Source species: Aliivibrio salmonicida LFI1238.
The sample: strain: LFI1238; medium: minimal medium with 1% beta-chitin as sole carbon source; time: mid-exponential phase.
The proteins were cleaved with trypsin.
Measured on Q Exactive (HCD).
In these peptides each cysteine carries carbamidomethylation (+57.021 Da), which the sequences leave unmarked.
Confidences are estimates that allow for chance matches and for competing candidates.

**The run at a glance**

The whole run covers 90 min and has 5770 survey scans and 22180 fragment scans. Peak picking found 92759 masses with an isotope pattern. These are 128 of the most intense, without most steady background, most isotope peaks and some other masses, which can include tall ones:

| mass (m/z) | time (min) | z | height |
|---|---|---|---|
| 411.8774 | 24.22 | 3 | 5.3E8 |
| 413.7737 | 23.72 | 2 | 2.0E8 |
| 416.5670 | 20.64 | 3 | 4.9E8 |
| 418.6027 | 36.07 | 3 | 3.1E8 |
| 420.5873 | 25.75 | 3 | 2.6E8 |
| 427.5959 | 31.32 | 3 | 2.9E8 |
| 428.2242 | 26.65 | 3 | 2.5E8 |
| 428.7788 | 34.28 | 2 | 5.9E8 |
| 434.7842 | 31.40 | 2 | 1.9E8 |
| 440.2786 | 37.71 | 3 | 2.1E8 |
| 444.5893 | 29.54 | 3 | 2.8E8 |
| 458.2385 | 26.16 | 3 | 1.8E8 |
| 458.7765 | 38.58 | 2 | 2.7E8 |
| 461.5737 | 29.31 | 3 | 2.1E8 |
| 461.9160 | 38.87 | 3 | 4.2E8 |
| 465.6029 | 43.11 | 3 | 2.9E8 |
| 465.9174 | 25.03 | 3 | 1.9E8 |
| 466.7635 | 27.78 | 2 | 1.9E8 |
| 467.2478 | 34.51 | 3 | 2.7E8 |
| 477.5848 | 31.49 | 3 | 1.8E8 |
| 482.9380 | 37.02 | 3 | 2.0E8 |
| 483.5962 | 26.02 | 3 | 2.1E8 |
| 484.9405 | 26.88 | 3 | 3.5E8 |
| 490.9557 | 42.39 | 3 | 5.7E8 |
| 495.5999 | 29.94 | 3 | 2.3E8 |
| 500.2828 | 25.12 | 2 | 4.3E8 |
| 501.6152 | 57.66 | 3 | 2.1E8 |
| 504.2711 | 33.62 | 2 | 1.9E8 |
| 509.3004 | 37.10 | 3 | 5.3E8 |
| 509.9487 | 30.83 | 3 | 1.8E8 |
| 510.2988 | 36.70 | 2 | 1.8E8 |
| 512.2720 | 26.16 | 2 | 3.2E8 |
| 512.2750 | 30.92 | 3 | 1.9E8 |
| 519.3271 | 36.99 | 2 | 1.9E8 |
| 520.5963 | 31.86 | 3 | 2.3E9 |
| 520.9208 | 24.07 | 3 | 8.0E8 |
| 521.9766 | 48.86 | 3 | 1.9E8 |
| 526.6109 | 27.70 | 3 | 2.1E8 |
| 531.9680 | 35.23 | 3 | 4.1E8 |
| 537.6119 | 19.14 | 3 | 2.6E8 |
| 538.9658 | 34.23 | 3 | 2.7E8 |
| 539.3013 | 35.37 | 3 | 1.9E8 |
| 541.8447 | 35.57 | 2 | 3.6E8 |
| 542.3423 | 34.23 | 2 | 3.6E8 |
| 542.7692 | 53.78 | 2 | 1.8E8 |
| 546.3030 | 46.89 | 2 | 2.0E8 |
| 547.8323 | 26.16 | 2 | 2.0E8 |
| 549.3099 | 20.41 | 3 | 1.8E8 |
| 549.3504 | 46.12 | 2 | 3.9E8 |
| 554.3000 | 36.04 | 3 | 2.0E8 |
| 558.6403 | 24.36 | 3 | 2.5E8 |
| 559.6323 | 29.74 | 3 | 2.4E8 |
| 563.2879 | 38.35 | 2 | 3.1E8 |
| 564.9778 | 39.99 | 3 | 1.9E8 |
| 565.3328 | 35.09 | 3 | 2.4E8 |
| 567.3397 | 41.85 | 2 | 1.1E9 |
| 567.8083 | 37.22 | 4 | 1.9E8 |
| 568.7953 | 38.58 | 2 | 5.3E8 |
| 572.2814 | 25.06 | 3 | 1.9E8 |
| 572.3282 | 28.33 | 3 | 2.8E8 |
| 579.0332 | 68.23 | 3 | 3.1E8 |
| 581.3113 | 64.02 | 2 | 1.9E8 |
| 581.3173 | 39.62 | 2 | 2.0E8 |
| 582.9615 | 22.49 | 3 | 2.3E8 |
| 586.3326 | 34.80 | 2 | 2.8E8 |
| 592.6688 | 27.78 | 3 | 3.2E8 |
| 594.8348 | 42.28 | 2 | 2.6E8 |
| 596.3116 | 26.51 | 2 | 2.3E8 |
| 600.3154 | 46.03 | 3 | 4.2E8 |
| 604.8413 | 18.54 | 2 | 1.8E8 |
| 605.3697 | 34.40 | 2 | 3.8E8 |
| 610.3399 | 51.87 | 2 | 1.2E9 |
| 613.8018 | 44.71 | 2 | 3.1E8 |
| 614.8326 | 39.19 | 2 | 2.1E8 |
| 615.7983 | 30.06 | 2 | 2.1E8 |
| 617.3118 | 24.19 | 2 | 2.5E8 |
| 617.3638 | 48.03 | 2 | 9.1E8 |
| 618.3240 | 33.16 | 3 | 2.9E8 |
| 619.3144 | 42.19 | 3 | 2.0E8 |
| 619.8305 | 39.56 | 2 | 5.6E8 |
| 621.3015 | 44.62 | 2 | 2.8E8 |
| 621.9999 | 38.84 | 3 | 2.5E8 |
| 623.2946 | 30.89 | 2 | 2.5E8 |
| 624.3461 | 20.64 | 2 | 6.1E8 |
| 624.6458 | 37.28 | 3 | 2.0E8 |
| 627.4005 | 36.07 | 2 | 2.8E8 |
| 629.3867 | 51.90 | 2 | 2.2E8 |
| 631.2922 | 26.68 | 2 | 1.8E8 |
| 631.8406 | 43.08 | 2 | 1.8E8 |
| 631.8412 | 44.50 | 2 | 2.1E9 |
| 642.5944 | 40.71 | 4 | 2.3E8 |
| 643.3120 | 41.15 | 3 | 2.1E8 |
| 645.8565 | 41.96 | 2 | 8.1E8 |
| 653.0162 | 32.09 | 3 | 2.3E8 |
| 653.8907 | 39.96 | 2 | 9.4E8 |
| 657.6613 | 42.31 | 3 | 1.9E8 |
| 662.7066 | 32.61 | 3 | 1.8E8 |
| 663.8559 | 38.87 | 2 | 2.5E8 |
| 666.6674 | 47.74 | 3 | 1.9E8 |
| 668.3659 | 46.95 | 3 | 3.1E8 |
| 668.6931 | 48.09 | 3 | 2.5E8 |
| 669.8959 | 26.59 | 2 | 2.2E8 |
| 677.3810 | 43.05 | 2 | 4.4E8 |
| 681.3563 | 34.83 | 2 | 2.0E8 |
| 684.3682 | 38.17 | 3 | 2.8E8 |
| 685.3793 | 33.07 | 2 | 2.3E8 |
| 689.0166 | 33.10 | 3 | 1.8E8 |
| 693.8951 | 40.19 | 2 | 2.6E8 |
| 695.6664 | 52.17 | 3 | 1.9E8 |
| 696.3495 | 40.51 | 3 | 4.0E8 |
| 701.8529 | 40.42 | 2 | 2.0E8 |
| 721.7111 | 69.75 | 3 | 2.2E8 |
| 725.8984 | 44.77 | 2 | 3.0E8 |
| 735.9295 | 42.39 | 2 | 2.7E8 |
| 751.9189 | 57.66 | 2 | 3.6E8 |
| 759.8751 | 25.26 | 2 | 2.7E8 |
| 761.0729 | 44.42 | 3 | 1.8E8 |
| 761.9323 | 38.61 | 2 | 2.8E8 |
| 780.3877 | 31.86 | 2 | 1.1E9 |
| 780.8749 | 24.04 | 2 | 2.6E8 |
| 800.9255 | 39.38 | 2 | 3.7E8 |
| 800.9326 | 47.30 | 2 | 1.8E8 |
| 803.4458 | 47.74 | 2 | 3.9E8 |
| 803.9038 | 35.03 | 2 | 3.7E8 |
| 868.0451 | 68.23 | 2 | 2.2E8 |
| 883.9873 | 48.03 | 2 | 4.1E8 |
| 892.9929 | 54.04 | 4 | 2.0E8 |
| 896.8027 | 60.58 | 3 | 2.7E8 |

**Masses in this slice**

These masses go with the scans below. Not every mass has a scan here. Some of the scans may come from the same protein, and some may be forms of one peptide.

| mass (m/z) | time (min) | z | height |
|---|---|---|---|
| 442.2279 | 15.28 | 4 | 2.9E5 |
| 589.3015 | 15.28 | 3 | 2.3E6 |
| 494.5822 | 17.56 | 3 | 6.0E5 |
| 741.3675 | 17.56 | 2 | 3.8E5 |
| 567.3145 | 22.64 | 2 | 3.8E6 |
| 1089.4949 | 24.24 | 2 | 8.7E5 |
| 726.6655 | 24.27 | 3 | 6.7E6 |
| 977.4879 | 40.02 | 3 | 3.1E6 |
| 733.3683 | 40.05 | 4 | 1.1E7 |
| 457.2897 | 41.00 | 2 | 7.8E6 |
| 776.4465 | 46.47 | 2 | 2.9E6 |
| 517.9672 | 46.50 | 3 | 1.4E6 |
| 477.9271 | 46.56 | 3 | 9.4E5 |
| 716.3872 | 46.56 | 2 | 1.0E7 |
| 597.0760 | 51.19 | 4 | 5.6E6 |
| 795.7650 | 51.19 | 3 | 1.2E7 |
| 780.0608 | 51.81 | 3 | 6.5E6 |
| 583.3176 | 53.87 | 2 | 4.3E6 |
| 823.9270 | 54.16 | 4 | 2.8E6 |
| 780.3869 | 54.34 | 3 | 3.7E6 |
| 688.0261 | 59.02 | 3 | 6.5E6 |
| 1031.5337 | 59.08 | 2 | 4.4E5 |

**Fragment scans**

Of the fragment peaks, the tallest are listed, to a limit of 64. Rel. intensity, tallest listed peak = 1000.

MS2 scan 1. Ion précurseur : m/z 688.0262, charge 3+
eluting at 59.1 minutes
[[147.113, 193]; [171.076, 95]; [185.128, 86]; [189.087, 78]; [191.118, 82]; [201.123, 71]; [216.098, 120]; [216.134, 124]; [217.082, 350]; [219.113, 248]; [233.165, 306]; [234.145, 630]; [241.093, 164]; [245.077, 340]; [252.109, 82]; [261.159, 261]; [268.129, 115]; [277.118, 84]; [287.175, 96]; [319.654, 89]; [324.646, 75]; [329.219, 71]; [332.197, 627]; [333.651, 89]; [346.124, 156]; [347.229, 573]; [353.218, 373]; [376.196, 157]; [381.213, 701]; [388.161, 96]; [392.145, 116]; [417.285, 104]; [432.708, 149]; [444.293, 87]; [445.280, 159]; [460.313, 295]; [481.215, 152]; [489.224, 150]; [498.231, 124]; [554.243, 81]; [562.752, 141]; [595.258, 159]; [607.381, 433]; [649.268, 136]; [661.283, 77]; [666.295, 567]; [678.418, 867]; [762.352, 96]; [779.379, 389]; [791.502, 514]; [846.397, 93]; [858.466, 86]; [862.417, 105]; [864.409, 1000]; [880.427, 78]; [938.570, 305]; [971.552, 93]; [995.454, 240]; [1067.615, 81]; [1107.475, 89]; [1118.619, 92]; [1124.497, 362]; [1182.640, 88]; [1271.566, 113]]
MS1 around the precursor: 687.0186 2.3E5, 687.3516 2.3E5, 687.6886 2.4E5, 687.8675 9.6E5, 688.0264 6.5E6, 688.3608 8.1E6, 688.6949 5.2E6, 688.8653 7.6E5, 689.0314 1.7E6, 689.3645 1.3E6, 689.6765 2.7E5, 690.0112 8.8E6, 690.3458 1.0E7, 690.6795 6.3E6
Fragment matches: y1 = 147.113 | internal-AL = 185.128 | internal-TD-CO = 189.087 | internal-AF-CO = 191.118 | internal-LS = 201.123 | b2 = 216.098 | y2-H2O = 216.134 | internal-TD = 217.082 | internal-AF = 219.113 | internal-FL-CO = 233.165 | y2 = 234.145 | internal-DE = 245.077 | internal-HN = 252.109 | internal-FL = 261.159 | internal-EF = 277.118 | b6-H2O²⁺ = 324.646 | y3-H2O = 329.219 | internal-FLA = 332.197 | b6²⁺ = 333.651 | internal-TDE = 346.124 | y3 = 347.229 | internal-DEF = 392.145 | internal-LAFI = 445.280 | y4 = 460.313 | b4 = 481.215 | b9-H2O²⁺ = 489.224 | b9²⁺ = 498.231 | b10-NH3²⁺ = 554.243 | b10²⁺ = 562.752 | b5 = 595.258 | y5 = 607.381 | b6-NH3 = 649.268 | b6 = 666.295 | y6 = 678.418 | b7-NH3 = 762.352 | b7 = 779.379 | y7 = 791.502 | b8-H2O = 862.417 | b8 = 880.427 | y8 = 938.570 | b9 = 995.454 | y9 = 1067.615 | b10-NH3 = 1107.475 | b10 = 1124.497 | y10 = 1182.640 | b11 = 1271.566
Shortlist:
1. NTQHNALTDEFLAFILSK (confident, 99%)
Source protein: Thiamine-binding periplasmic protein (tbpA, B6EPV6)

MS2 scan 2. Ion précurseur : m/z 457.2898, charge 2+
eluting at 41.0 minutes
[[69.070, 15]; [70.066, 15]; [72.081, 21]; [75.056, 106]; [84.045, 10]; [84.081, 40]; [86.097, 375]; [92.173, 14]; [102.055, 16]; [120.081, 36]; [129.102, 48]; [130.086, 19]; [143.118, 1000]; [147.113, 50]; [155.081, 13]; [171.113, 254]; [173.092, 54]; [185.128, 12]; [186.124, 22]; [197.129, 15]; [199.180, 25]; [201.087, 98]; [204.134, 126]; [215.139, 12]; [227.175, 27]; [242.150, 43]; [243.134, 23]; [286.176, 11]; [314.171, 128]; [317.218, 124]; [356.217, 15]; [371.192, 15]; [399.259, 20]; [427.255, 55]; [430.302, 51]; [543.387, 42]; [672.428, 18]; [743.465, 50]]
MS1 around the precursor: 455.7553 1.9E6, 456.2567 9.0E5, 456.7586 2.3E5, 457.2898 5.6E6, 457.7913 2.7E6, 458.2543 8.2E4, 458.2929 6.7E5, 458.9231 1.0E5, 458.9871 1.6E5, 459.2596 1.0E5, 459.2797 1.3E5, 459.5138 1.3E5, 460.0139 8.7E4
Fragment matches: imm(E-H2O) = 84.045 | imm(K-NH3) = 84.081 | imm(L/I) = 86.097 | imm(E) = 102.055 | y1-H2O = 129.102 | y1-NH3 = 130.086 | a2 = 143.118 | y1 = 147.113 | b2 = 171.113 | internal-AE-CO = 173.092 | internal-IA = 185.128 | y2-H2O = 186.124 | internal-II-CO = 199.180 | internal-AE = 201.087 | y2 = 204.134 | internal-EI-CO = 215.139 | internal-II = 227.175 | b3 = 242.150 | internal-EI = 243.134 | internal-IAE = 314.171 | y3 = 317.218 | internal-EII = 356.217 | b4 = 371.192 | internal-IAEI = 427.255 | y4 = 430.302 | y5 = 543.387 | y6 = 672.428 | y7 = 743.465
Shortlist:
1. GIAEIILGK (confident, 99%)
Source protein: Replicative DNA helicase (dnaB, B6ELK5)

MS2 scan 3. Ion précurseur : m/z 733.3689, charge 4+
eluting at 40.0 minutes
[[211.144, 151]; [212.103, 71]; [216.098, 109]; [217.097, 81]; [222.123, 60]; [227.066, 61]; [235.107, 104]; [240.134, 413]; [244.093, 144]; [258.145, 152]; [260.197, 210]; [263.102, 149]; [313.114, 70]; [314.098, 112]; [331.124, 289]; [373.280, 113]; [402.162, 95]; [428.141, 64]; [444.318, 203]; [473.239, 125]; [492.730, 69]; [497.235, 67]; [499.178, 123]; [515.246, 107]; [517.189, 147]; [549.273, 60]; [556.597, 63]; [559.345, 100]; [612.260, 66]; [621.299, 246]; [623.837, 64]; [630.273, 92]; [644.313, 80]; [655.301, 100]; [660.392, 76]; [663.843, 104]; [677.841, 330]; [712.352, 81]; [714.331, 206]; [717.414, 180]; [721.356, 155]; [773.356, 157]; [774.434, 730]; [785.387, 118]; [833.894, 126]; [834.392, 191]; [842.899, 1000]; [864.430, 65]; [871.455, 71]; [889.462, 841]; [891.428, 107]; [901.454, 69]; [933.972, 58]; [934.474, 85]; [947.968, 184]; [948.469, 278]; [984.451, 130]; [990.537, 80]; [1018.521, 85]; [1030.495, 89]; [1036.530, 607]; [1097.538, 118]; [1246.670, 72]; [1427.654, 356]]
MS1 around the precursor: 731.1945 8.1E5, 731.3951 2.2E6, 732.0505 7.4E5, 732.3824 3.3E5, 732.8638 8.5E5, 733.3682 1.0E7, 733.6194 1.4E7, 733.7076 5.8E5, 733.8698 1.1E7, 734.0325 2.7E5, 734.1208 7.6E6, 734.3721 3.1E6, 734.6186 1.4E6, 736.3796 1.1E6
Fragment matches: internal-PL = 211.144 | internal-PN = 212.103 | internal-SQ = 216.098 | internal-FD-CO = 235.107 | b2-H2O = 240.134 | internal-QD = 244.093 | b2 = 258.145 | y2 = 260.197 | internal-FD = 263.102 | internal-SQD-H2O = 313.114 | internal-SQD = 331.124 | y3 = 373.280 | y4 = 444.318 | internal-DPLF = 473.239 | y5 = 559.345 | b11²⁺ = 621.299 | y12²⁺ = 623.837 | internal-PAFGRD = 644.313 | internal-PNLSQD = 655.301 | y6 = 660.392 | b12²⁺ = 677.841 | b13-H2O²⁺ = 712.352 | y7 = 717.414 | b13²⁺ = 721.356 | y8 = 774.434 | b14²⁺ = 785.387 | b15-H2O²⁺ = 833.894 | b15-NH3²⁺ = 834.392 | b15²⁺ = 842.899 | y9-H2O = 871.455 | y9 = 889.462 | b16²⁺ = 891.428 | b8 = 901.454 | b17²⁺ = 947.968 | b17²⁺ iso1 = 948.469 | y10-H2O = 1018.521 | b9 = 1030.495 | y10 = 1036.530 | y12 = 1246.670
Shortlist:
1. KEPAFGRDEPNLSQDPLFDGGTDAILK (confident, 99%)
Source protein: Cell division protein ZipA (zipA, B6EJQ7)

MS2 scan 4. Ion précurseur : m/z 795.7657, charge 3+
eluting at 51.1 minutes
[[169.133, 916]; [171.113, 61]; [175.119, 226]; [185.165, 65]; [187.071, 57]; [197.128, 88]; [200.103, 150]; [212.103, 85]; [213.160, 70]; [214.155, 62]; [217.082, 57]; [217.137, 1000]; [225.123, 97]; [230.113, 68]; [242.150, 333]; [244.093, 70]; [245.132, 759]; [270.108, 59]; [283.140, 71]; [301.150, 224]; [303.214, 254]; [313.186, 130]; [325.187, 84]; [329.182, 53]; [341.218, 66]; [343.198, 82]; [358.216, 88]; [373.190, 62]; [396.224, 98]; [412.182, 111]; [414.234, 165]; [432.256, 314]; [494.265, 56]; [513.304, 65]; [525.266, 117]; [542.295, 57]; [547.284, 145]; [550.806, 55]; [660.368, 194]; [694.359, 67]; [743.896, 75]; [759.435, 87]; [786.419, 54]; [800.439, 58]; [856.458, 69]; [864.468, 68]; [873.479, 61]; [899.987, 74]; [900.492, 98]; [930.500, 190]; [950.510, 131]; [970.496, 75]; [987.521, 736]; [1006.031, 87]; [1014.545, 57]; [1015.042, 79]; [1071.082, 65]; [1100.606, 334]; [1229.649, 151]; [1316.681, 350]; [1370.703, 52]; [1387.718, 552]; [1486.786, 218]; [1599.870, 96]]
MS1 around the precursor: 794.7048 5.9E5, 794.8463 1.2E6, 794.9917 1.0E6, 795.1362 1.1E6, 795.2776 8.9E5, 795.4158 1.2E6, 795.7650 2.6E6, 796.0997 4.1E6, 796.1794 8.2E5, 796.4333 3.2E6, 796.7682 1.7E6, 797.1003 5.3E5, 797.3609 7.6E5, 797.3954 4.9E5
Fragment matches: internal-VA = 171.113 | y1 = 175.119 | internal-LV-CO = 185.165 | internal-AQ = 200.103 | internal-QT-H2O = 212.103 | internal-LV = 213.160 | internal-LQ-CO = 214.155 | internal-SE = 217.082 | a2 = 217.137 | internal-QT = 230.113 | internal-LQ = 242.150 | b2 = 245.132 | internal-QTA-H2O = 283.140 | internal-QTA = 301.150 | y2 = 303.214 | internal-AQL = 313.186 | internal-LQT-H2O = 325.187 | internal-QLV = 341.218 | internal-LQT = 343.198 | b3 = 358.216 | internal-MLQ = 373.190 | internal-LQTA = 414.234 | y3 = 432.256 | y9²⁺ = 494.265 | y10-NH3²⁺ = 542.295 | y4 = 547.284 | y10²⁺ = 550.806 | y5 = 660.368 | y13²⁺ = 694.359 | y14²⁺ = 743.896 | y6 = 759.435 | b7 = 786.419 | y15²⁺ = 800.439 | y7-NH3 = 856.458 | y16²⁺ = 864.468 | y7 = 873.479 | y17²⁺ = 899.987 | y17²⁺ iso1 = 900.492 | y8 = 930.500 | y18²⁺ = 950.510 | y9-NH3 = 970.496 | y9 = 987.521 | y19-NH3²⁺ = 1006.031 | y19²⁺ = 1014.545 | y19²⁺ iso1 = 1015.042 | y20²⁺ = 1071.082 | y10 = 1100.606 | y11 = 1229.649 | y12 = 1316.681 | y13-NH3 = 1370.703 | y13 = 1387.718 | y14 = 1486.786 | y15 = 1599.870
Shortlist:
1. LMLQTAQLVASELGGNVLDEKR (confident, 99%)
Source protein: Cell division protein ZipA (zipA, B6EJQ7)

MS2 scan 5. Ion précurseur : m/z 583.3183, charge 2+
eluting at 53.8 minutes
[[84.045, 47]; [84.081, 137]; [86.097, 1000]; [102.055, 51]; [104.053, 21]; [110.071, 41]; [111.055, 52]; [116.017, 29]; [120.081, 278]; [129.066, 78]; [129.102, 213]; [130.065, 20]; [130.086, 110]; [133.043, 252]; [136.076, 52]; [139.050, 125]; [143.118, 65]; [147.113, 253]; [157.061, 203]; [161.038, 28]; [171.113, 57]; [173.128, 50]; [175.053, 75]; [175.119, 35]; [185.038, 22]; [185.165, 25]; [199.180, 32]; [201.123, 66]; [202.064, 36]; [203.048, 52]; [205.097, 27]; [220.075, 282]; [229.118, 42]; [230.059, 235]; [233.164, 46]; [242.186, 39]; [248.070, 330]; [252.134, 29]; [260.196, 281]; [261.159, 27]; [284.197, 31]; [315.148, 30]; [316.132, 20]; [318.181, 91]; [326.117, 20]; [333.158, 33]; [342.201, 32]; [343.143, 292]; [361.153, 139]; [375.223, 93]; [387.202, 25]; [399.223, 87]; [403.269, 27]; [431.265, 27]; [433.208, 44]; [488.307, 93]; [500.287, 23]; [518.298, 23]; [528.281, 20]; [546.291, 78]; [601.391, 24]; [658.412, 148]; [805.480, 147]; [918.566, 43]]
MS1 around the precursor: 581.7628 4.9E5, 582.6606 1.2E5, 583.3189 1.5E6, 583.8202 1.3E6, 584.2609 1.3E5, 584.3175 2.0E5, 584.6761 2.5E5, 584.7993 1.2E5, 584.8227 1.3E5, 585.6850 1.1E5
Fragment matches: imm(K-NH3) = 84.081 | imm(L/I) = 86.097 | imm(F) = 120.081 | y1-H2O = 129.102 | y1-NH3 = 130.086 | a1 = 133.043 | internal-GI-CO = 143.118 | y1 = 147.113 | internal-GI = 171.113 | internal-SI-CO = 173.128 | internal-SI = 201.123 | internal-FG = 205.097 | a2 = 220.075 | internal-LD = 229.118 | b2-H2O = 230.059 | internal-IF-CO = 233.164 | y2-H2O = 242.186 | b2 = 248.070 | y2 = 260.196 | internal-IF = 261.159 | internal-GIL = 284.197 | internal-IFG = 318.181 | a3 = 333.158 | internal-ILD = 342.201 | b3-H2O = 343.143 | b3 = 361.153 | y3 = 375.223 | internal-GILD = 399.223 | internal-IFGI = 431.265 | y4 = 488.307 | y5 = 601.391 | y6 = 658.412 | y7 = 805.480 | y8 = 918.566
Shortlist:
1. CSIFGILDIK (confident, 99%)
Source protein: asparagine synthase (glutamine-hydrolyzing) (asnB, B6EHL2)

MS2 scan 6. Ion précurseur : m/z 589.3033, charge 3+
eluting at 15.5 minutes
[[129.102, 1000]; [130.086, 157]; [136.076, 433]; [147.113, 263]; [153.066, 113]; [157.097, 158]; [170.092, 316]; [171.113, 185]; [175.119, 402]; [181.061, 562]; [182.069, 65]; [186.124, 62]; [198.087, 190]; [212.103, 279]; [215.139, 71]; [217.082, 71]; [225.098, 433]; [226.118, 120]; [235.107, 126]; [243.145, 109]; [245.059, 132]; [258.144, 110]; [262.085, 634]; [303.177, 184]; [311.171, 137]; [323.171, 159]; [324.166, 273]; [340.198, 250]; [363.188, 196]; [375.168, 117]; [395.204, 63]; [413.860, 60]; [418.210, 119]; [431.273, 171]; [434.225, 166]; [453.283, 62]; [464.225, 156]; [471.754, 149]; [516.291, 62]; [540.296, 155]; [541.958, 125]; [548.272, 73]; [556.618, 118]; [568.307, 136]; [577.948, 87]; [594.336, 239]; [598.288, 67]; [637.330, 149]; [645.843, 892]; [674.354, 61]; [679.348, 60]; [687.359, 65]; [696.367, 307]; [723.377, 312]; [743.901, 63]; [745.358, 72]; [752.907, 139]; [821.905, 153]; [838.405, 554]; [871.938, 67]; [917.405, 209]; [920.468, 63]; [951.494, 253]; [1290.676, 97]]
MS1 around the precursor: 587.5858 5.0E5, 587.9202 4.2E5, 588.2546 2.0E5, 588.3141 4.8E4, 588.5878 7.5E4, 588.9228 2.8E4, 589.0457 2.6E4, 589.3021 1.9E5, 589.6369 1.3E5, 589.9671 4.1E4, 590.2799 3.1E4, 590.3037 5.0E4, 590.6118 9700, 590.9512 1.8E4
Fragment matches: imm(Y) = 136.076 | y1 = 175.119 | b2-CH4SO = 198.087 | internal-PN = 212.103 | internal-LT = 215.139 | internal-NK = 243.145 | b2-NH3 = 245.059 | b2 = 262.085 | y2 = 303.177 | b3-CH4SO = 311.171 | internal-PNK = 340.198 | b3 = 375.168 | y3 = 431.273 | internal-PNKI = 453.283 | y8²⁺ = 540.296 | internal-PNKID = 568.307 | y4 = 594.336 | y10-NH3²⁺ = 637.330 | y10²⁺ = 645.843 | y11-H2O²⁺ = 687.359 | y11²⁺ = 696.367 | y5 = 723.377 | y12-H2O²⁺ = 743.901 | y12²⁺ = 752.907 | y6 = 838.405 | y7 = 951.494 | y10 = 1290.676
Shortlist:
1. NM(+15.99)LTPNKIDEYKQR (confident, 99%)
Source protein: Cell division protein ZipA (zipA, B6EJQ7)

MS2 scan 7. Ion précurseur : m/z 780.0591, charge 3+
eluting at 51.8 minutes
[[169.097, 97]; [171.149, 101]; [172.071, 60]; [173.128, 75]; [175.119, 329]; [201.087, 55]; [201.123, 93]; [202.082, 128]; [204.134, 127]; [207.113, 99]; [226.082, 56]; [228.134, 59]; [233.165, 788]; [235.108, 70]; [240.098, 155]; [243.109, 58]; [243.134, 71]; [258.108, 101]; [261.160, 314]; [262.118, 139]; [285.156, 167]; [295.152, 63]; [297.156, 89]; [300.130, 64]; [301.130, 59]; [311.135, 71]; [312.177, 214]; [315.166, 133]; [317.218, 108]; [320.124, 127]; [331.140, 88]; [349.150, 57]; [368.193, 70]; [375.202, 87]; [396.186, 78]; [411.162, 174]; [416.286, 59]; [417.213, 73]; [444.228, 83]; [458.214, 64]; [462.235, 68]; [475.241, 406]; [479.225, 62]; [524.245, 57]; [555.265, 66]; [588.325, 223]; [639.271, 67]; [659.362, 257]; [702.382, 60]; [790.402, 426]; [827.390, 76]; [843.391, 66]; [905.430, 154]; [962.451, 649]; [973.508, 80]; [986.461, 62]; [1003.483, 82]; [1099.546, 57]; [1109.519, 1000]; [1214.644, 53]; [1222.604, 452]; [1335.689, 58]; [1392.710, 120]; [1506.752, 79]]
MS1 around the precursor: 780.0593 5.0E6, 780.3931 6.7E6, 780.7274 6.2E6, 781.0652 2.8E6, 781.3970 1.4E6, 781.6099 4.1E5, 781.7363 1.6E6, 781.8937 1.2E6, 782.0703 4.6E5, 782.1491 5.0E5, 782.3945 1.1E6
Fragment matches: internal-NG = 172.071 | internal-SL-CO = 173.128 | y1 = 175.119 | internal-SL = 201.123 | internal-NS = 202.082 | a2 = 233.165 | internal-EQ-H2O = 240.098 | internal-QN = 243.109 | internal-LE = 243.134 | internal-EQ = 258.108 | b2 = 261.160 | internal-FN = 262.118 | internal-NGL = 285.156 | y2-NH3 = 295.152 | internal-NSL-H2O = 297.156 | internal-QNG = 300.130 | internal-YH = 301.130 | y2 = 312.177 | internal-NSL = 315.166 | internal-FGD = 320.124 | internal-FNS-H2O = 331.140 | internal-FNS = 349.150 | b3 = 375.202 | b4-H2O = 444.228 | y3-NH3 = 458.214 | b4 = 462.235 | y3 = 475.241 | y9²⁺ = 555.265 | y4 = 588.325 | y5 = 659.362 | y6 = 790.402 | y7 = 905.430 | y8 = 962.451 | b9-NH3 = 986.461 | b9 = 1003.483 | b10-NH3 = 1099.546 | y9 = 1109.519 | y10 = 1222.604 | y11 = 1335.689 | y12 = 1392.710 | y13 = 1506.752
Shortlist:
1. LFNSLEQNGLIFGDMAIYHR (confident, 99%)
Source protein: Cell division protein ZipA (zipA, B6EJQ7)

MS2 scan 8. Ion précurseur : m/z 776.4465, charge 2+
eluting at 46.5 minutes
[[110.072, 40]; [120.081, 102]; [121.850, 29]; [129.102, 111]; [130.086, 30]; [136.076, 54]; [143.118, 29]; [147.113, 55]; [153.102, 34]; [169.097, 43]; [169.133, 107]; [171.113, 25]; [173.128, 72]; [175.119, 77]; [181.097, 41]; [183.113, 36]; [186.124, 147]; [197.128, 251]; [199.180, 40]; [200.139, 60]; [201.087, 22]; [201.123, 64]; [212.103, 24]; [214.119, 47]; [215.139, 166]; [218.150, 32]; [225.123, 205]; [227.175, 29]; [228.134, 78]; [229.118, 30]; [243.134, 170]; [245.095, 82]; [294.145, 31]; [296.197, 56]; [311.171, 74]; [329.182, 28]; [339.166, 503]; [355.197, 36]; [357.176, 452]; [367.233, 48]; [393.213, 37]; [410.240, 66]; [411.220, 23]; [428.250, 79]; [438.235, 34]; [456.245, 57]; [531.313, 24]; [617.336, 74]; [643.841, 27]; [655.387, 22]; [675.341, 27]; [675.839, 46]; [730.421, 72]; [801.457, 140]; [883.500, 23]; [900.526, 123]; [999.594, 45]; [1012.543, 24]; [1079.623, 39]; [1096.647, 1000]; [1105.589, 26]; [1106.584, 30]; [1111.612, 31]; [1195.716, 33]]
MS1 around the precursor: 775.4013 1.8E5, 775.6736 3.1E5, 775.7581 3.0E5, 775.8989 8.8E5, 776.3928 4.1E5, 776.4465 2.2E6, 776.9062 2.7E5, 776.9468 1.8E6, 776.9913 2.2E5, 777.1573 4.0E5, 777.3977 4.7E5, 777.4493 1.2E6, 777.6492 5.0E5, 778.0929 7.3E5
Fragment matches: internal-VA-CO = 143.118 | internal-VP-CO = 169.133 | internal-VA = 171.113 | internal-LS-CO = 173.128 | y1 = 175.119 | internal-LS-H2O = 183.113 | internal-NV-CO = 186.124 | internal-VP = 197.128 | internal-LN-CO = 200.139 | internal-LS = 201.123 | internal-NV = 214.119 | a2 = 215.139 | b2-H2O = 225.123 | internal-LN = 228.134 | b2 = 243.134 | internal-VPV = 296.197 | internal-NVP = 311.171 | a3 = 329.182 | b3-H2O = 339.166 | b3 = 357.176 | internal-PVVA = 367.233 | internal-NVPV = 410.240 | a4 = 428.250 | b4-H2O = 438.235 | b4 = 456.245 | y5 = 617.336 | y12²⁺ = 655.387 | y6 = 730.421 | y7 = 801.457 | y8-NH3 = 883.500 | y8 = 900.526 | y9 = 999.594 | y10-NH3 = 1079.623 | y10 = 1096.647 | y11 = 1195.716
Shortlist:
1. ELNVPVVALSQLNR (confident, 99%)
Source protein: Replicative DNA helicase (dnaB, B6ELK5)

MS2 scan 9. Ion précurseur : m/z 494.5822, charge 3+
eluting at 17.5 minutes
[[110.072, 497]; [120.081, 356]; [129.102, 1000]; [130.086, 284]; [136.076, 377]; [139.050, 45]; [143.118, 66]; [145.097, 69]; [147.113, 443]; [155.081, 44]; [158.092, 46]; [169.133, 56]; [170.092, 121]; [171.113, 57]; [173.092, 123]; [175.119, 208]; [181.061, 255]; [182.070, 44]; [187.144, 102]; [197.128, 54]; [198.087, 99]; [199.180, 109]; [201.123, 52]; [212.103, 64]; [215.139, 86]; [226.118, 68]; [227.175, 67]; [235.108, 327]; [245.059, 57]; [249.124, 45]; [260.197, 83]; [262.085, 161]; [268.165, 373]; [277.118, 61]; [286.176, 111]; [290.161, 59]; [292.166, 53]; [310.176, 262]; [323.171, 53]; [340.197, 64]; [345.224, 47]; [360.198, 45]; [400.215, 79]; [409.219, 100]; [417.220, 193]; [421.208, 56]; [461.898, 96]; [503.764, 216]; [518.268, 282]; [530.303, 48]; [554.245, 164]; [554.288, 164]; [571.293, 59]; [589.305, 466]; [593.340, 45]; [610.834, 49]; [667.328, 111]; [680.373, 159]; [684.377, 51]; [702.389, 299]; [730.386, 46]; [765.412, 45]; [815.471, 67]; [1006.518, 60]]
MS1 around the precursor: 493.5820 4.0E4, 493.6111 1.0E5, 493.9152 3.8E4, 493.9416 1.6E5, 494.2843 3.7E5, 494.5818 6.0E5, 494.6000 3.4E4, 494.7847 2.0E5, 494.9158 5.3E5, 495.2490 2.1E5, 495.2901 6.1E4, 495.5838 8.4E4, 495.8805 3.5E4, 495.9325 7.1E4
Relative to scan 6, this peptide measures about 284.16 Da lighter. Shared peaks include that scan's b2. Moved by the same mass: scan 6's y3 to 147.113 (y1 here), y4 to 310.176 (y2 here), y6 to 554.245 (y4 here), y7 to 667.328 (y5 here), y10 to 1006.518 (y8 here).
Fragment matches: y1-H2O = 129.102 | y1-NH3 = 130.086 | imm(Y) = 136.076 | y1 = 147.113 | b2-CH4SO = 198.087 | b2-NH3 = 245.059 | b2 = 262.085 | y2-H2O = 292.166 | y2 = 310.176 | internal-PNK = 340.197 | y3-H2O = 421.208 | y8²⁺ = 503.764 | y4 = 554.245 | y9²⁺ = 554.288 | y10²⁺ = 610.834 | y5 = 667.328 | y8 = 1006.518
Shortlist:
1. NM(+15.99)LTPNKIDEYK (confident, 99%)
Source protein: Cell division protein ZipA (zipA, B6EJQ7)

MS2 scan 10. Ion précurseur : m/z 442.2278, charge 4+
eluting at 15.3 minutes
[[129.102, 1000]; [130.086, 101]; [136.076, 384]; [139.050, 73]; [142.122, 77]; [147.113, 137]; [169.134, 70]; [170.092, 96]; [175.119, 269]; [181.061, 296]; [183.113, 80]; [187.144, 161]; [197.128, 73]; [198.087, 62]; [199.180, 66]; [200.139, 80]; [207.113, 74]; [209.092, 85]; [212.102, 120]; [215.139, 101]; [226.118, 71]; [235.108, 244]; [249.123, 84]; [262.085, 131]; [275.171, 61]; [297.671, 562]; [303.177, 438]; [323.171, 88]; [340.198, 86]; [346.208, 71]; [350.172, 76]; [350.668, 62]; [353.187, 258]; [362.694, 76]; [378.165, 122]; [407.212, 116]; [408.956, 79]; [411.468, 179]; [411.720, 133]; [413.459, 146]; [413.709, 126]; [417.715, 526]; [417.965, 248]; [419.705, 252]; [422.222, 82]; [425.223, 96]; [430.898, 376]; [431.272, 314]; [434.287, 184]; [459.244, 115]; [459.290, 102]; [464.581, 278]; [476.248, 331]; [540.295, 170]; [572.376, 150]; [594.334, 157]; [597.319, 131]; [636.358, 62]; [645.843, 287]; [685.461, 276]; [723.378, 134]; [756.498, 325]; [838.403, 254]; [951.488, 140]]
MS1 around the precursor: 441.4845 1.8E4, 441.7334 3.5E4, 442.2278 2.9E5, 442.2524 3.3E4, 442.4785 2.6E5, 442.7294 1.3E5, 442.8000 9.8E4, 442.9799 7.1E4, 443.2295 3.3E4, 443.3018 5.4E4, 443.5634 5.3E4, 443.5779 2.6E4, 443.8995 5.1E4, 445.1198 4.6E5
The same neutral mass as scan 6, in a different charge state and at about the same time. Recurring here: scan 6's y2, y3, y4, y5, y6, y7, y8²⁺ and y10²⁺.
Fragment matches: imm(Y) = 136.076 | y1 = 175.119 | internal-LT-CO = 187.144 | internal-LT-H2O = 197.128 | b2-CH4SO = 198.087 | internal-PN = 212.102 | internal-LT = 215.139 | b2 = 262.085 | y4²⁺ = 297.671 | y2 = 303.177 | internal-PNK = 340.198 | y5-H2O²⁺ = 353.187 | y6²⁺ = 419.705 | y10³⁺ = 430.898 | y3 = 431.272 | y11³⁺ = 464.581 | y7²⁺ = 476.248 | y8²⁺ = 540.295 | y4 = 594.334 | y9²⁺ = 597.319 | y10²⁺ = 645.843 | y5 = 723.378 | y6 = 838.403 | y7 = 951.488
Shortlist:
1. NM(+15.99)LTPNKIDEYKQR (confident, 99%)
Source protein: Cell division protein ZipA (zipA, B6EJQ7)

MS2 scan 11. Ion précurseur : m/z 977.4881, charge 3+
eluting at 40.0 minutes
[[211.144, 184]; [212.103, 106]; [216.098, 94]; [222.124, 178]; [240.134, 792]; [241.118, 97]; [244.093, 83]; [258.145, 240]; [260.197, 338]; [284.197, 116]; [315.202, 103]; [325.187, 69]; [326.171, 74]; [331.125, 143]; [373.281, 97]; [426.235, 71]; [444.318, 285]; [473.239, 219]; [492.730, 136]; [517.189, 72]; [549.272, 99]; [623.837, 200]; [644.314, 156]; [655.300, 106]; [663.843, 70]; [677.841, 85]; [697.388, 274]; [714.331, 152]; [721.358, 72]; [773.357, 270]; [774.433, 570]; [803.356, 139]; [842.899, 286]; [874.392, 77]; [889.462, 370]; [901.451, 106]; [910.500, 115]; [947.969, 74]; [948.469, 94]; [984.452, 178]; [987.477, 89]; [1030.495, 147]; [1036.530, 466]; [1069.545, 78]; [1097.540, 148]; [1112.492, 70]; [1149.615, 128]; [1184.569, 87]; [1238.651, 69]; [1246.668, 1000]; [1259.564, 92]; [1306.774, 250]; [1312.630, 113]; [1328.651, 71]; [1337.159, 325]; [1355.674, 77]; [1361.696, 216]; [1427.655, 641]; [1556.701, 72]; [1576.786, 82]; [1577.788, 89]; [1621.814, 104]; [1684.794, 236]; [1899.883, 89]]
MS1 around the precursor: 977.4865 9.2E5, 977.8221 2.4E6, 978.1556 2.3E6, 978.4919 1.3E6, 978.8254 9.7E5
The same neutral mass as scan 3, at another charge and at about the same time. The peaks in common include scan 3's y2, y3, y4, y8, y9, y10, y12 and y12²⁺.
Fragment matches: internal-PL = 211.144 | internal-PN = 212.103 | internal-SQ = 216.098 | b2-H2O = 240.134 | b2-NH3 = 241.118 | internal-QD = 244.093 | b2 = 258.145 | y2 = 260.197 | internal-PNL = 325.187 | internal-DPL = 326.171 | internal-SQD = 331.125 | y3 = 373.281 | b4 = 426.235 | y4 = 444.318 | internal-DPLF = 473.239 | y12²⁺ = 623.837 | internal-PAFGRD = 644.314 | internal-PNLSQD = 655.300 | b12²⁺ = 677.841 | b13²⁺ = 721.358 | y8 = 774.433 | b15²⁺ = 842.899 | y9 = 889.462 | b8 = 901.451 | b17²⁺ = 947.969 | b17²⁺ iso1 = 948.469 | b9 = 1030.495 | y10 = 1036.530 | y11 = 1149.615 | y12 = 1246.668 | y25-NH3²⁺ = 1328.651 | y25²⁺ = 1337.159 | y13 = 1361.696 | y15 = 1576.786 | y15 iso1 = 1577.788 | b15 = 1684.794
Shortlist:
1. KEPAFGRDEPNLSQDPLFDGGTDAILK (confident, 99%)
Source protein: Cell division protein ZipA (zipA, B6EJQ7)

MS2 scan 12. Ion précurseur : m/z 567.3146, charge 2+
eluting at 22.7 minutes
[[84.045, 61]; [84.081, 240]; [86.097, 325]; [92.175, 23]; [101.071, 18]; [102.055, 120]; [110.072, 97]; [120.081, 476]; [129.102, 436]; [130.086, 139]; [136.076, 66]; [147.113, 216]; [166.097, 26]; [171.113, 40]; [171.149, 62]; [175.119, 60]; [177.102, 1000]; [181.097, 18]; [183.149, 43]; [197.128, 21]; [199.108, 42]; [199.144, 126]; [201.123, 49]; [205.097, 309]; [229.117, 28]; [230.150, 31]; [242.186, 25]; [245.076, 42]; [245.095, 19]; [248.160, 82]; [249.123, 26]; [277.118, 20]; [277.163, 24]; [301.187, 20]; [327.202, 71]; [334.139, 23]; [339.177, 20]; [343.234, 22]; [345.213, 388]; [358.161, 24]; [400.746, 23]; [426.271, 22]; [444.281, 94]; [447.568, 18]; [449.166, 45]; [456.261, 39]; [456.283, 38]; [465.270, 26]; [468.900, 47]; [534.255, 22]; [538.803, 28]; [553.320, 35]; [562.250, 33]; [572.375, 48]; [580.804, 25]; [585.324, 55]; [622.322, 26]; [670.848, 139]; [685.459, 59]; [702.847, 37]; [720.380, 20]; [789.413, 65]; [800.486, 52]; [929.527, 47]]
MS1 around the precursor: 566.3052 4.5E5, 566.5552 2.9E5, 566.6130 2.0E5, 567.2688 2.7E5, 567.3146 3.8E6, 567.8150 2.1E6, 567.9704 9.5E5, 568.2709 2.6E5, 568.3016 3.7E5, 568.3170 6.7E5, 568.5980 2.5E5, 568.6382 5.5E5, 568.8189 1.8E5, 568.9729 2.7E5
Fragment matches: imm(E-H2O) = 84.045 | imm(K-NH3) = 84.081 | imm(L/I) = 86.097 | imm(E) = 102.055 | imm(F) = 120.081 | y1-H2O = 129.102 | y1-NH3 = 130.086 | y1 = 147.113 | internal-PT-CO = 171.113 | a2 = 177.102 | internal-PT-H2O = 181.097 | internal-VP = 197.128 | internal-PT = 199.108 | internal-DL-CO = 201.123 | b2 = 205.097 | internal-DL = 229.117 | y2-H2O = 230.150 | internal-LK = 242.186 | internal-ED = 245.076 | y2 = 248.160 | internal-FE-CO = 249.123 | internal-FE = 277.118 | y3-H2O = 327.202 | b3 = 334.139 | y6²⁺ = 343.234 | y3 = 345.213 | internal-EDL = 358.161 | y7²⁺ = 400.746 | y4-H2O = 426.271 | y4 = 444.281 | b4 = 449.166 | y8-H2O²⁺ = 456.261 | internal-DLKV = 456.283 | y8²⁺ = 465.270 | a5 = 534.255 | y9²⁺ = 538.803 | b5 = 562.250 | y5 = 572.375 | y6 = 685.459 | b7 = 789.413 | y7 = 800.486 | y8 = 929.527
Shortlist:
1. GFEDLKVPTK (confident, 99%)
Source protein: Thiamine-binding periplasmic protein (tbpA, B6EPV6)

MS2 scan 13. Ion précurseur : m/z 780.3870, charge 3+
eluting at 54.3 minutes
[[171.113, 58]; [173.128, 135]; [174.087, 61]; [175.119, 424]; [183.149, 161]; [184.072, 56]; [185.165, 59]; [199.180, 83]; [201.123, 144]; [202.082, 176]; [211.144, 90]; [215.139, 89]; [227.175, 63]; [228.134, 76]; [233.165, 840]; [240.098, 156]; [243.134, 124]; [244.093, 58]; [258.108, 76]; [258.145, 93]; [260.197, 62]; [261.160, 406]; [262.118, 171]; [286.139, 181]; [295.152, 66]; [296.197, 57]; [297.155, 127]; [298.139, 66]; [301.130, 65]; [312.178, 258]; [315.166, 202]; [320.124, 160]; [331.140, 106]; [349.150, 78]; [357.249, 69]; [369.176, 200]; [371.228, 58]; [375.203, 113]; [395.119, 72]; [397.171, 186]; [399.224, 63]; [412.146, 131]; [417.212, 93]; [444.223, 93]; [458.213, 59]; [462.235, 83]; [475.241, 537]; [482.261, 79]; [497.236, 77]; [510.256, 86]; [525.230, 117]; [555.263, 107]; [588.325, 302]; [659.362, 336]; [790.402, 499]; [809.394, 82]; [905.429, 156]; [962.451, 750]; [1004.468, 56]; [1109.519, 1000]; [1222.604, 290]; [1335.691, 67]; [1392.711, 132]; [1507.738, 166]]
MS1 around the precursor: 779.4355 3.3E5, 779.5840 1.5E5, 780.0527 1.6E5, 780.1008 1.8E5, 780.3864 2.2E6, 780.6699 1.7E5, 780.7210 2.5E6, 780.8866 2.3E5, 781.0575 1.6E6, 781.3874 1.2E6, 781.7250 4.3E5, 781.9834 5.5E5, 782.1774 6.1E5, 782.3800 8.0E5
Against scan 7, this peptide measures about 0.98 Da heavier. The peaks in common include scan 7's y6, y7, y8, y9, y9²⁺, y10, y11 and y12. Shifted by that mass: that scan's b9 to 1004.468, y13 to 1507.738.
Fragment matches: internal-GL = 171.113 | internal-SL-CO = 173.128 | internal-NS-CO = 174.087 | y1 = 175.119 | internal-NS-H2O = 184.072 | internal-LI-CO = 199.180 | internal-SL = 201.123 | internal-NS = 202.082 | internal-LE-CO = 215.139 | internal-LI = 227.175 | a2 = 233.165 | internal-EQ-H2O = 240.098 | internal-LE = 243.134 | internal-QN(+0.98) = 244.093 | internal-EQ = 258.108 | b2 = 261.160 | internal-FN = 262.118 | internal-N(+0.98)GL = 286.139 | y2-NH3 = 295.152 | internal-NSL-H2O = 297.155 | internal-YH = 301.130 | y2 = 312.178 | internal-NSL = 315.166 | internal-FGD = 320.124 | internal-FNS-H2O = 331.140 | internal-FNS = 349.150 | b3 = 375.203 | internal-N(+0.98)GLI = 399.224 | b4-H2O = 444.223 | y3-NH3 = 458.213 | b4 = 462.235 | y3 = 475.241 | y9²⁺ = 555.263 | y4 = 588.325 | y5 = 659.362 | y6 = 790.402 | y14-H2O²⁺ = 809.394 | y7 = 905.429 | y8 = 962.451 | b9 = 1004.468 | y9 = 1109.519 | y10 = 1222.604 | y11 = 1335.691 | y12 = 1392.711 | y13 = 1507.738
Shortlist:
1. LFNSLEQN(+0.98)GLIFGDMAIYHR (confident, 98%)
Source protein: Cell division protein ZipA (zipA, B6EJQ7)

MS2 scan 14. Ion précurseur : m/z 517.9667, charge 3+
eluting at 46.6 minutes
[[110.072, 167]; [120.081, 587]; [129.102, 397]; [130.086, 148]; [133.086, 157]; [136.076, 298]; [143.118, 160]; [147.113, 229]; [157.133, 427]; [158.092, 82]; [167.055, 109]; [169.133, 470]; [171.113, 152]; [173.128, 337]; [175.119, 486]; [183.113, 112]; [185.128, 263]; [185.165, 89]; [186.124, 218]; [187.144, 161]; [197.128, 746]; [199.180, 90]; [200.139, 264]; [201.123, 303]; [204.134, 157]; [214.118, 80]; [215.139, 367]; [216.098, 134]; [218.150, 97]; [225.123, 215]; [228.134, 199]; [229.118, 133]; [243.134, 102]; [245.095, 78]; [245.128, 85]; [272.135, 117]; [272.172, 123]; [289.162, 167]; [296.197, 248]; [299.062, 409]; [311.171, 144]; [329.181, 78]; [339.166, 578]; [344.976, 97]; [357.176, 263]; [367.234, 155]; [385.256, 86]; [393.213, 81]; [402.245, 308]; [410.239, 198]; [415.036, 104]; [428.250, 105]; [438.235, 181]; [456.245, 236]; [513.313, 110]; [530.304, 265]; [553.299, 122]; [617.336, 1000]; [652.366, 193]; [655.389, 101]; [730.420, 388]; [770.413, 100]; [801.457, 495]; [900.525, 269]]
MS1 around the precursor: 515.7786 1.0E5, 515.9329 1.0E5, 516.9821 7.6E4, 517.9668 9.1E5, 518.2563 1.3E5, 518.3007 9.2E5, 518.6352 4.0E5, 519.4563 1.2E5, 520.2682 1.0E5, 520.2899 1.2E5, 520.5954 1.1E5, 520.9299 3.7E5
Same neutral mass as scan 8, in a different charge state and at about the same time. Shared peaks include that scan's b2, b3, b4, y1, y5, y6, y7 and y8.
Fragment matches: internal-VA-CO = 143.118 | internal-AL-CO = 157.133 | y1-NH3 = 158.092 | internal-VP-CO = 169.133 | internal-VA = 171.113 | internal-LS-CO = 173.128 | y1 = 175.119 | internal-LS-H2O = 183.113 | internal-AL = 185.128 | internal-NV-CO = 186.124 | internal-VP = 197.128 | internal-LN-CO = 200.139 | internal-LS = 201.123 | internal-NV = 214.118 | a2 = 215.139 | internal-SQ = 216.098 | b2-H2O = 225.123 | internal-LN = 228.134 | b2 = 243.134 | y2-NH3 = 272.135 | y2 = 289.162 | internal-VPV = 296.197 | internal-NVP = 311.171 | a3 = 329.181 | b3-H2O = 339.166 | b3 = 357.176 | internal-PVVA = 367.234 | y3 = 402.245 | internal-NVPV = 410.239 | a4 = 428.250 | b4-H2O = 438.235 | b4 = 456.245 | y4 = 530.304 | b5 = 553.299 | y5 = 617.336 | b6 = 652.366 | y6 = 730.420 | y7 = 801.457 | y8 = 900.525
Shortlist:
1. ELNVPVVALSQLNR (confident, 99%)
Source protein: Replicative DNA helicase (dnaB, B6ELK5)

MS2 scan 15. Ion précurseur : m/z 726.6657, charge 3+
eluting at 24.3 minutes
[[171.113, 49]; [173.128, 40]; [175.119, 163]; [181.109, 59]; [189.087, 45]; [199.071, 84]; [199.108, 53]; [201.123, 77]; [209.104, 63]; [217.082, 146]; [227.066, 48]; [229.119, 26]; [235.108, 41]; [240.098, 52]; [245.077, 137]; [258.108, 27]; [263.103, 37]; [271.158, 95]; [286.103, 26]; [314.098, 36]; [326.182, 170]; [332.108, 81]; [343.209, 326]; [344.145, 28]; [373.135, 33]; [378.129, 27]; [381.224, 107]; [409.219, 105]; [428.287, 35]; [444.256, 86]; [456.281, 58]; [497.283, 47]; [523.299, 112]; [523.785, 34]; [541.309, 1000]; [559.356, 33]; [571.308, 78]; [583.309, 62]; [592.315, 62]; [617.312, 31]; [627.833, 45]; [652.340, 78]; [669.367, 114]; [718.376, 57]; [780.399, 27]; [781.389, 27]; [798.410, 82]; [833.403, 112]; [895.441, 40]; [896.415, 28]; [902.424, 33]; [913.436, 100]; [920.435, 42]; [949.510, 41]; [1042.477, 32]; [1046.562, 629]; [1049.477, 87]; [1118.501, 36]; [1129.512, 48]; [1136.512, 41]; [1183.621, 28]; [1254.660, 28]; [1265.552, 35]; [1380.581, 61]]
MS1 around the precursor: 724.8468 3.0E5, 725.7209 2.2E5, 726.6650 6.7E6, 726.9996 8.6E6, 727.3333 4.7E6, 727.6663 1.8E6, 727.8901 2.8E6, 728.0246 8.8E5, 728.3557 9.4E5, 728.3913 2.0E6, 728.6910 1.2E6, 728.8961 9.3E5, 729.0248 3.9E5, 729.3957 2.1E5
Fragment matches: internal-PT-CO = 171.113 | y1 = 175.119 | internal-SE-CO = 189.087 | internal-SE-H2O = 199.071 | internal-PT = 199.108 | internal-DI-CO = 201.123 | internal-SE = 217.082 | internal-ED-H2O = 227.066 | internal-DI = 229.119 | internal-DF-CO = 235.108 | internal-EQ-H2O = 240.098 | internal-ED = 245.077 | internal-EQ = 258.108 | internal-DF = 263.103 | y5²⁺ = 271.158 | internal-DSE-H2O = 314.098 | y3-NH3 = 326.182 | internal-DSE = 332.108 | y3 = 343.209 | internal-DID = 344.145 | internal-DEQ = 373.135 | internal-DFD = 378.129 | a4 = 428.287 | y4 = 444.256 | b4 = 456.281 | y5-H2O = 523.299 | y5 = 541.309 | b5 = 571.308 | y6-NH3 = 652.340 | y6 = 669.367 | b6 = 718.376 | y7-H2O = 780.399 | y7-NH3 = 781.389 | y7 = 798.410 | b7 = 833.403 | y8-NH3 = 896.415 | b8-H2O = 902.424 | y8 = 913.436 | b8 = 920.435 | y9 = 1042.477 | b9 = 1049.477 | b10-H2O = 1118.501 | y10 = 1129.512 | b10 = 1136.512 | b11 = 1265.552 | b12 = 1380.581
Shortlist:
1. KVDIDFDSESEDEQPTPAR (confident, 99%)
Source protein: Cell division protein ZipA (zipA, B6EJQ7)

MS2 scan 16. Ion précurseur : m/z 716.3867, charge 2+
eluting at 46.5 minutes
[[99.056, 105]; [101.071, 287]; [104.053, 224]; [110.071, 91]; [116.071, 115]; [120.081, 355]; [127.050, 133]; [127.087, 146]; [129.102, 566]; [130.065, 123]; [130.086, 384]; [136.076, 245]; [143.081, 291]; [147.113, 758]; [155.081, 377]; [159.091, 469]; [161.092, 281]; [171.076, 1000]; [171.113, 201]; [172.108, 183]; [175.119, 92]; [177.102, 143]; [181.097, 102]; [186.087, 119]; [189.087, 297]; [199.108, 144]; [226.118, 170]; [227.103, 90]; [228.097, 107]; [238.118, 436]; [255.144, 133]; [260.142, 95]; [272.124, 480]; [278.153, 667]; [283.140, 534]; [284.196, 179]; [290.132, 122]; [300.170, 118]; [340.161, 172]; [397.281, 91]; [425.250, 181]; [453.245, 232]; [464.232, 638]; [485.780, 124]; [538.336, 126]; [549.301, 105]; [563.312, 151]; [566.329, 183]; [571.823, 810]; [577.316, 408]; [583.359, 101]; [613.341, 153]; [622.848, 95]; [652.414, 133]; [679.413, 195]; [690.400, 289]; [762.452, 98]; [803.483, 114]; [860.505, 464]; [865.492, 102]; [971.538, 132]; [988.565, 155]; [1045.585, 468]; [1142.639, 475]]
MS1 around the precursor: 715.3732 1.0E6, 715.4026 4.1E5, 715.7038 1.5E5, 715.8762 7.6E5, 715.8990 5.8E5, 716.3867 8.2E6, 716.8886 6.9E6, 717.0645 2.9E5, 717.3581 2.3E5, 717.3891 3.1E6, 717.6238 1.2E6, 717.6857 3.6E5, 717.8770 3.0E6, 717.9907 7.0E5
Fragment matches: imm(Q) = 101.071 | imm(M) = 104.053 | internal-PG-CO = 127.087 | y1-H2O = 129.102 | y1-NH3 = 130.086 | y1 = 147.113 | internal-PG = 155.081 | imm(W) = 159.091 | a2 = 161.092 | b2-H2O = 171.076 | internal-GL = 171.113 | internal-TP-H2O = 181.097 | internal-GQ = 186.087 | b2 = 189.087 | internal-TP = 199.108 | y2-H2O = 260.142 | b3-H2O = 272.124 | y2 = 278.153 | internal-PGQ = 283.140 | internal-GLL = 284.196 | b3 = 290.132 | internal-LW = 300.170 | internal-PGQG = 340.161 | internal-GLLL = 397.281 | internal-PGQGL = 453.245 | y3 = 464.232 | y10-NH3²⁺ = 563.312 | internal-PGQGLL = 566.329 | y10²⁺ = 571.823 | y4 = 577.316 | y11-H2O²⁺ = 613.341 | y5 = 690.400 | y6 = 803.483 | y7 = 860.505 | y8-NH3 = 971.538 | y8 = 988.565 | y9 = 1045.585 | y10 = 1142.639
Shortlist:
1. TSTPGQGLLLWMK (confident, 99%)
Source protein: Thiamine-binding periplasmic protein (tbpA, B6EPV6)

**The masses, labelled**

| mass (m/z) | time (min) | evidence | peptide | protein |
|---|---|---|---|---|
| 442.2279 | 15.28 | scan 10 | NM(+15.99)LTPNKIDEYKQR | zipA |
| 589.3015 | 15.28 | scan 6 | NM(+15.99)LTPNKIDEYKQR | zipA |
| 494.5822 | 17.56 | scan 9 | NM(+15.99)LTPNKIDEYK | zipA |
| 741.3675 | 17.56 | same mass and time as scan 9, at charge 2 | NM(+15.99)LTPNKIDEYK | zipA |
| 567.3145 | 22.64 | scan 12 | GFEDLKVPTK | tbpA |
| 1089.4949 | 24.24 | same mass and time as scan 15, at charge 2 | KVDIDFDSESEDEQPTPAR | zipA |
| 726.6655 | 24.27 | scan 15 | KVDIDFDSESEDEQPTPAR | zipA |
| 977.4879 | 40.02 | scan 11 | KEPAFGRDEPNLSQDPLFDGGTDAILK | zipA |
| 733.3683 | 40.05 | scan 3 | KEPAFGRDEPNLSQDPLFDGGTDAILK | zipA |
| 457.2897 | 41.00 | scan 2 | GIAEIILGK | dnaB |
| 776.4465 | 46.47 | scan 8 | ELNVPVVALSQLNR | dnaB |
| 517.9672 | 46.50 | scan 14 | ELNVPVVALSQLNR | dnaB |
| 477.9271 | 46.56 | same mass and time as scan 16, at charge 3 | TSTPGQGLLLWMK | tbpA |
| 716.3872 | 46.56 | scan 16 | TSTPGQGLLLWMK | tbpA |
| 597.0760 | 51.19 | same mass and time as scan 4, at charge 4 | LMLQTAQLVASELGGNVLDEKR | zipA |
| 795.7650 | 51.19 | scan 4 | LMLQTAQLVASELGGNVLDEKR | zipA |
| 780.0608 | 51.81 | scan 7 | LFNSLEQNGLIFGDMAIYHR | zipA |
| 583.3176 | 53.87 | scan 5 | CSIFGILDIK | asnB |
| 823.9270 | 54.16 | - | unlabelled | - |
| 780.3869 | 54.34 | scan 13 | LFNSLEQN(+0.98)GLIFGDMAIYHR | zipA |
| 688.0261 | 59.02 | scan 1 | NTQHNALTDEFLAFILSK | tbpA |
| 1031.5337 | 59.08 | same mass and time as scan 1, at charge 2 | NTQHNALTDEFLAFILSK | tbpA |

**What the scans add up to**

- Scans 1, 12 and 16: 3 peptides of Thiamine-binding periplasmic protein (tbpA, B6EPV6). These scans cover residues 171-183, 263-280 and 303-312 of its 338 residues.
- Scans 2, 8 and 14: 2 peptides of Replicative DNA helicase (dnaB, B6ELK5). These scans cover residues 368-381 and 426-434 of its 465 residues.
- Scans 3, 4, 6, 7, 9, 10, 11, 13 and 15: 6 peptides of Cell division protein ZipA (zipA, B6EJQ7). These scans cover residues 38-56, 73-99, 194-213 and 267-302 of its 308 residues.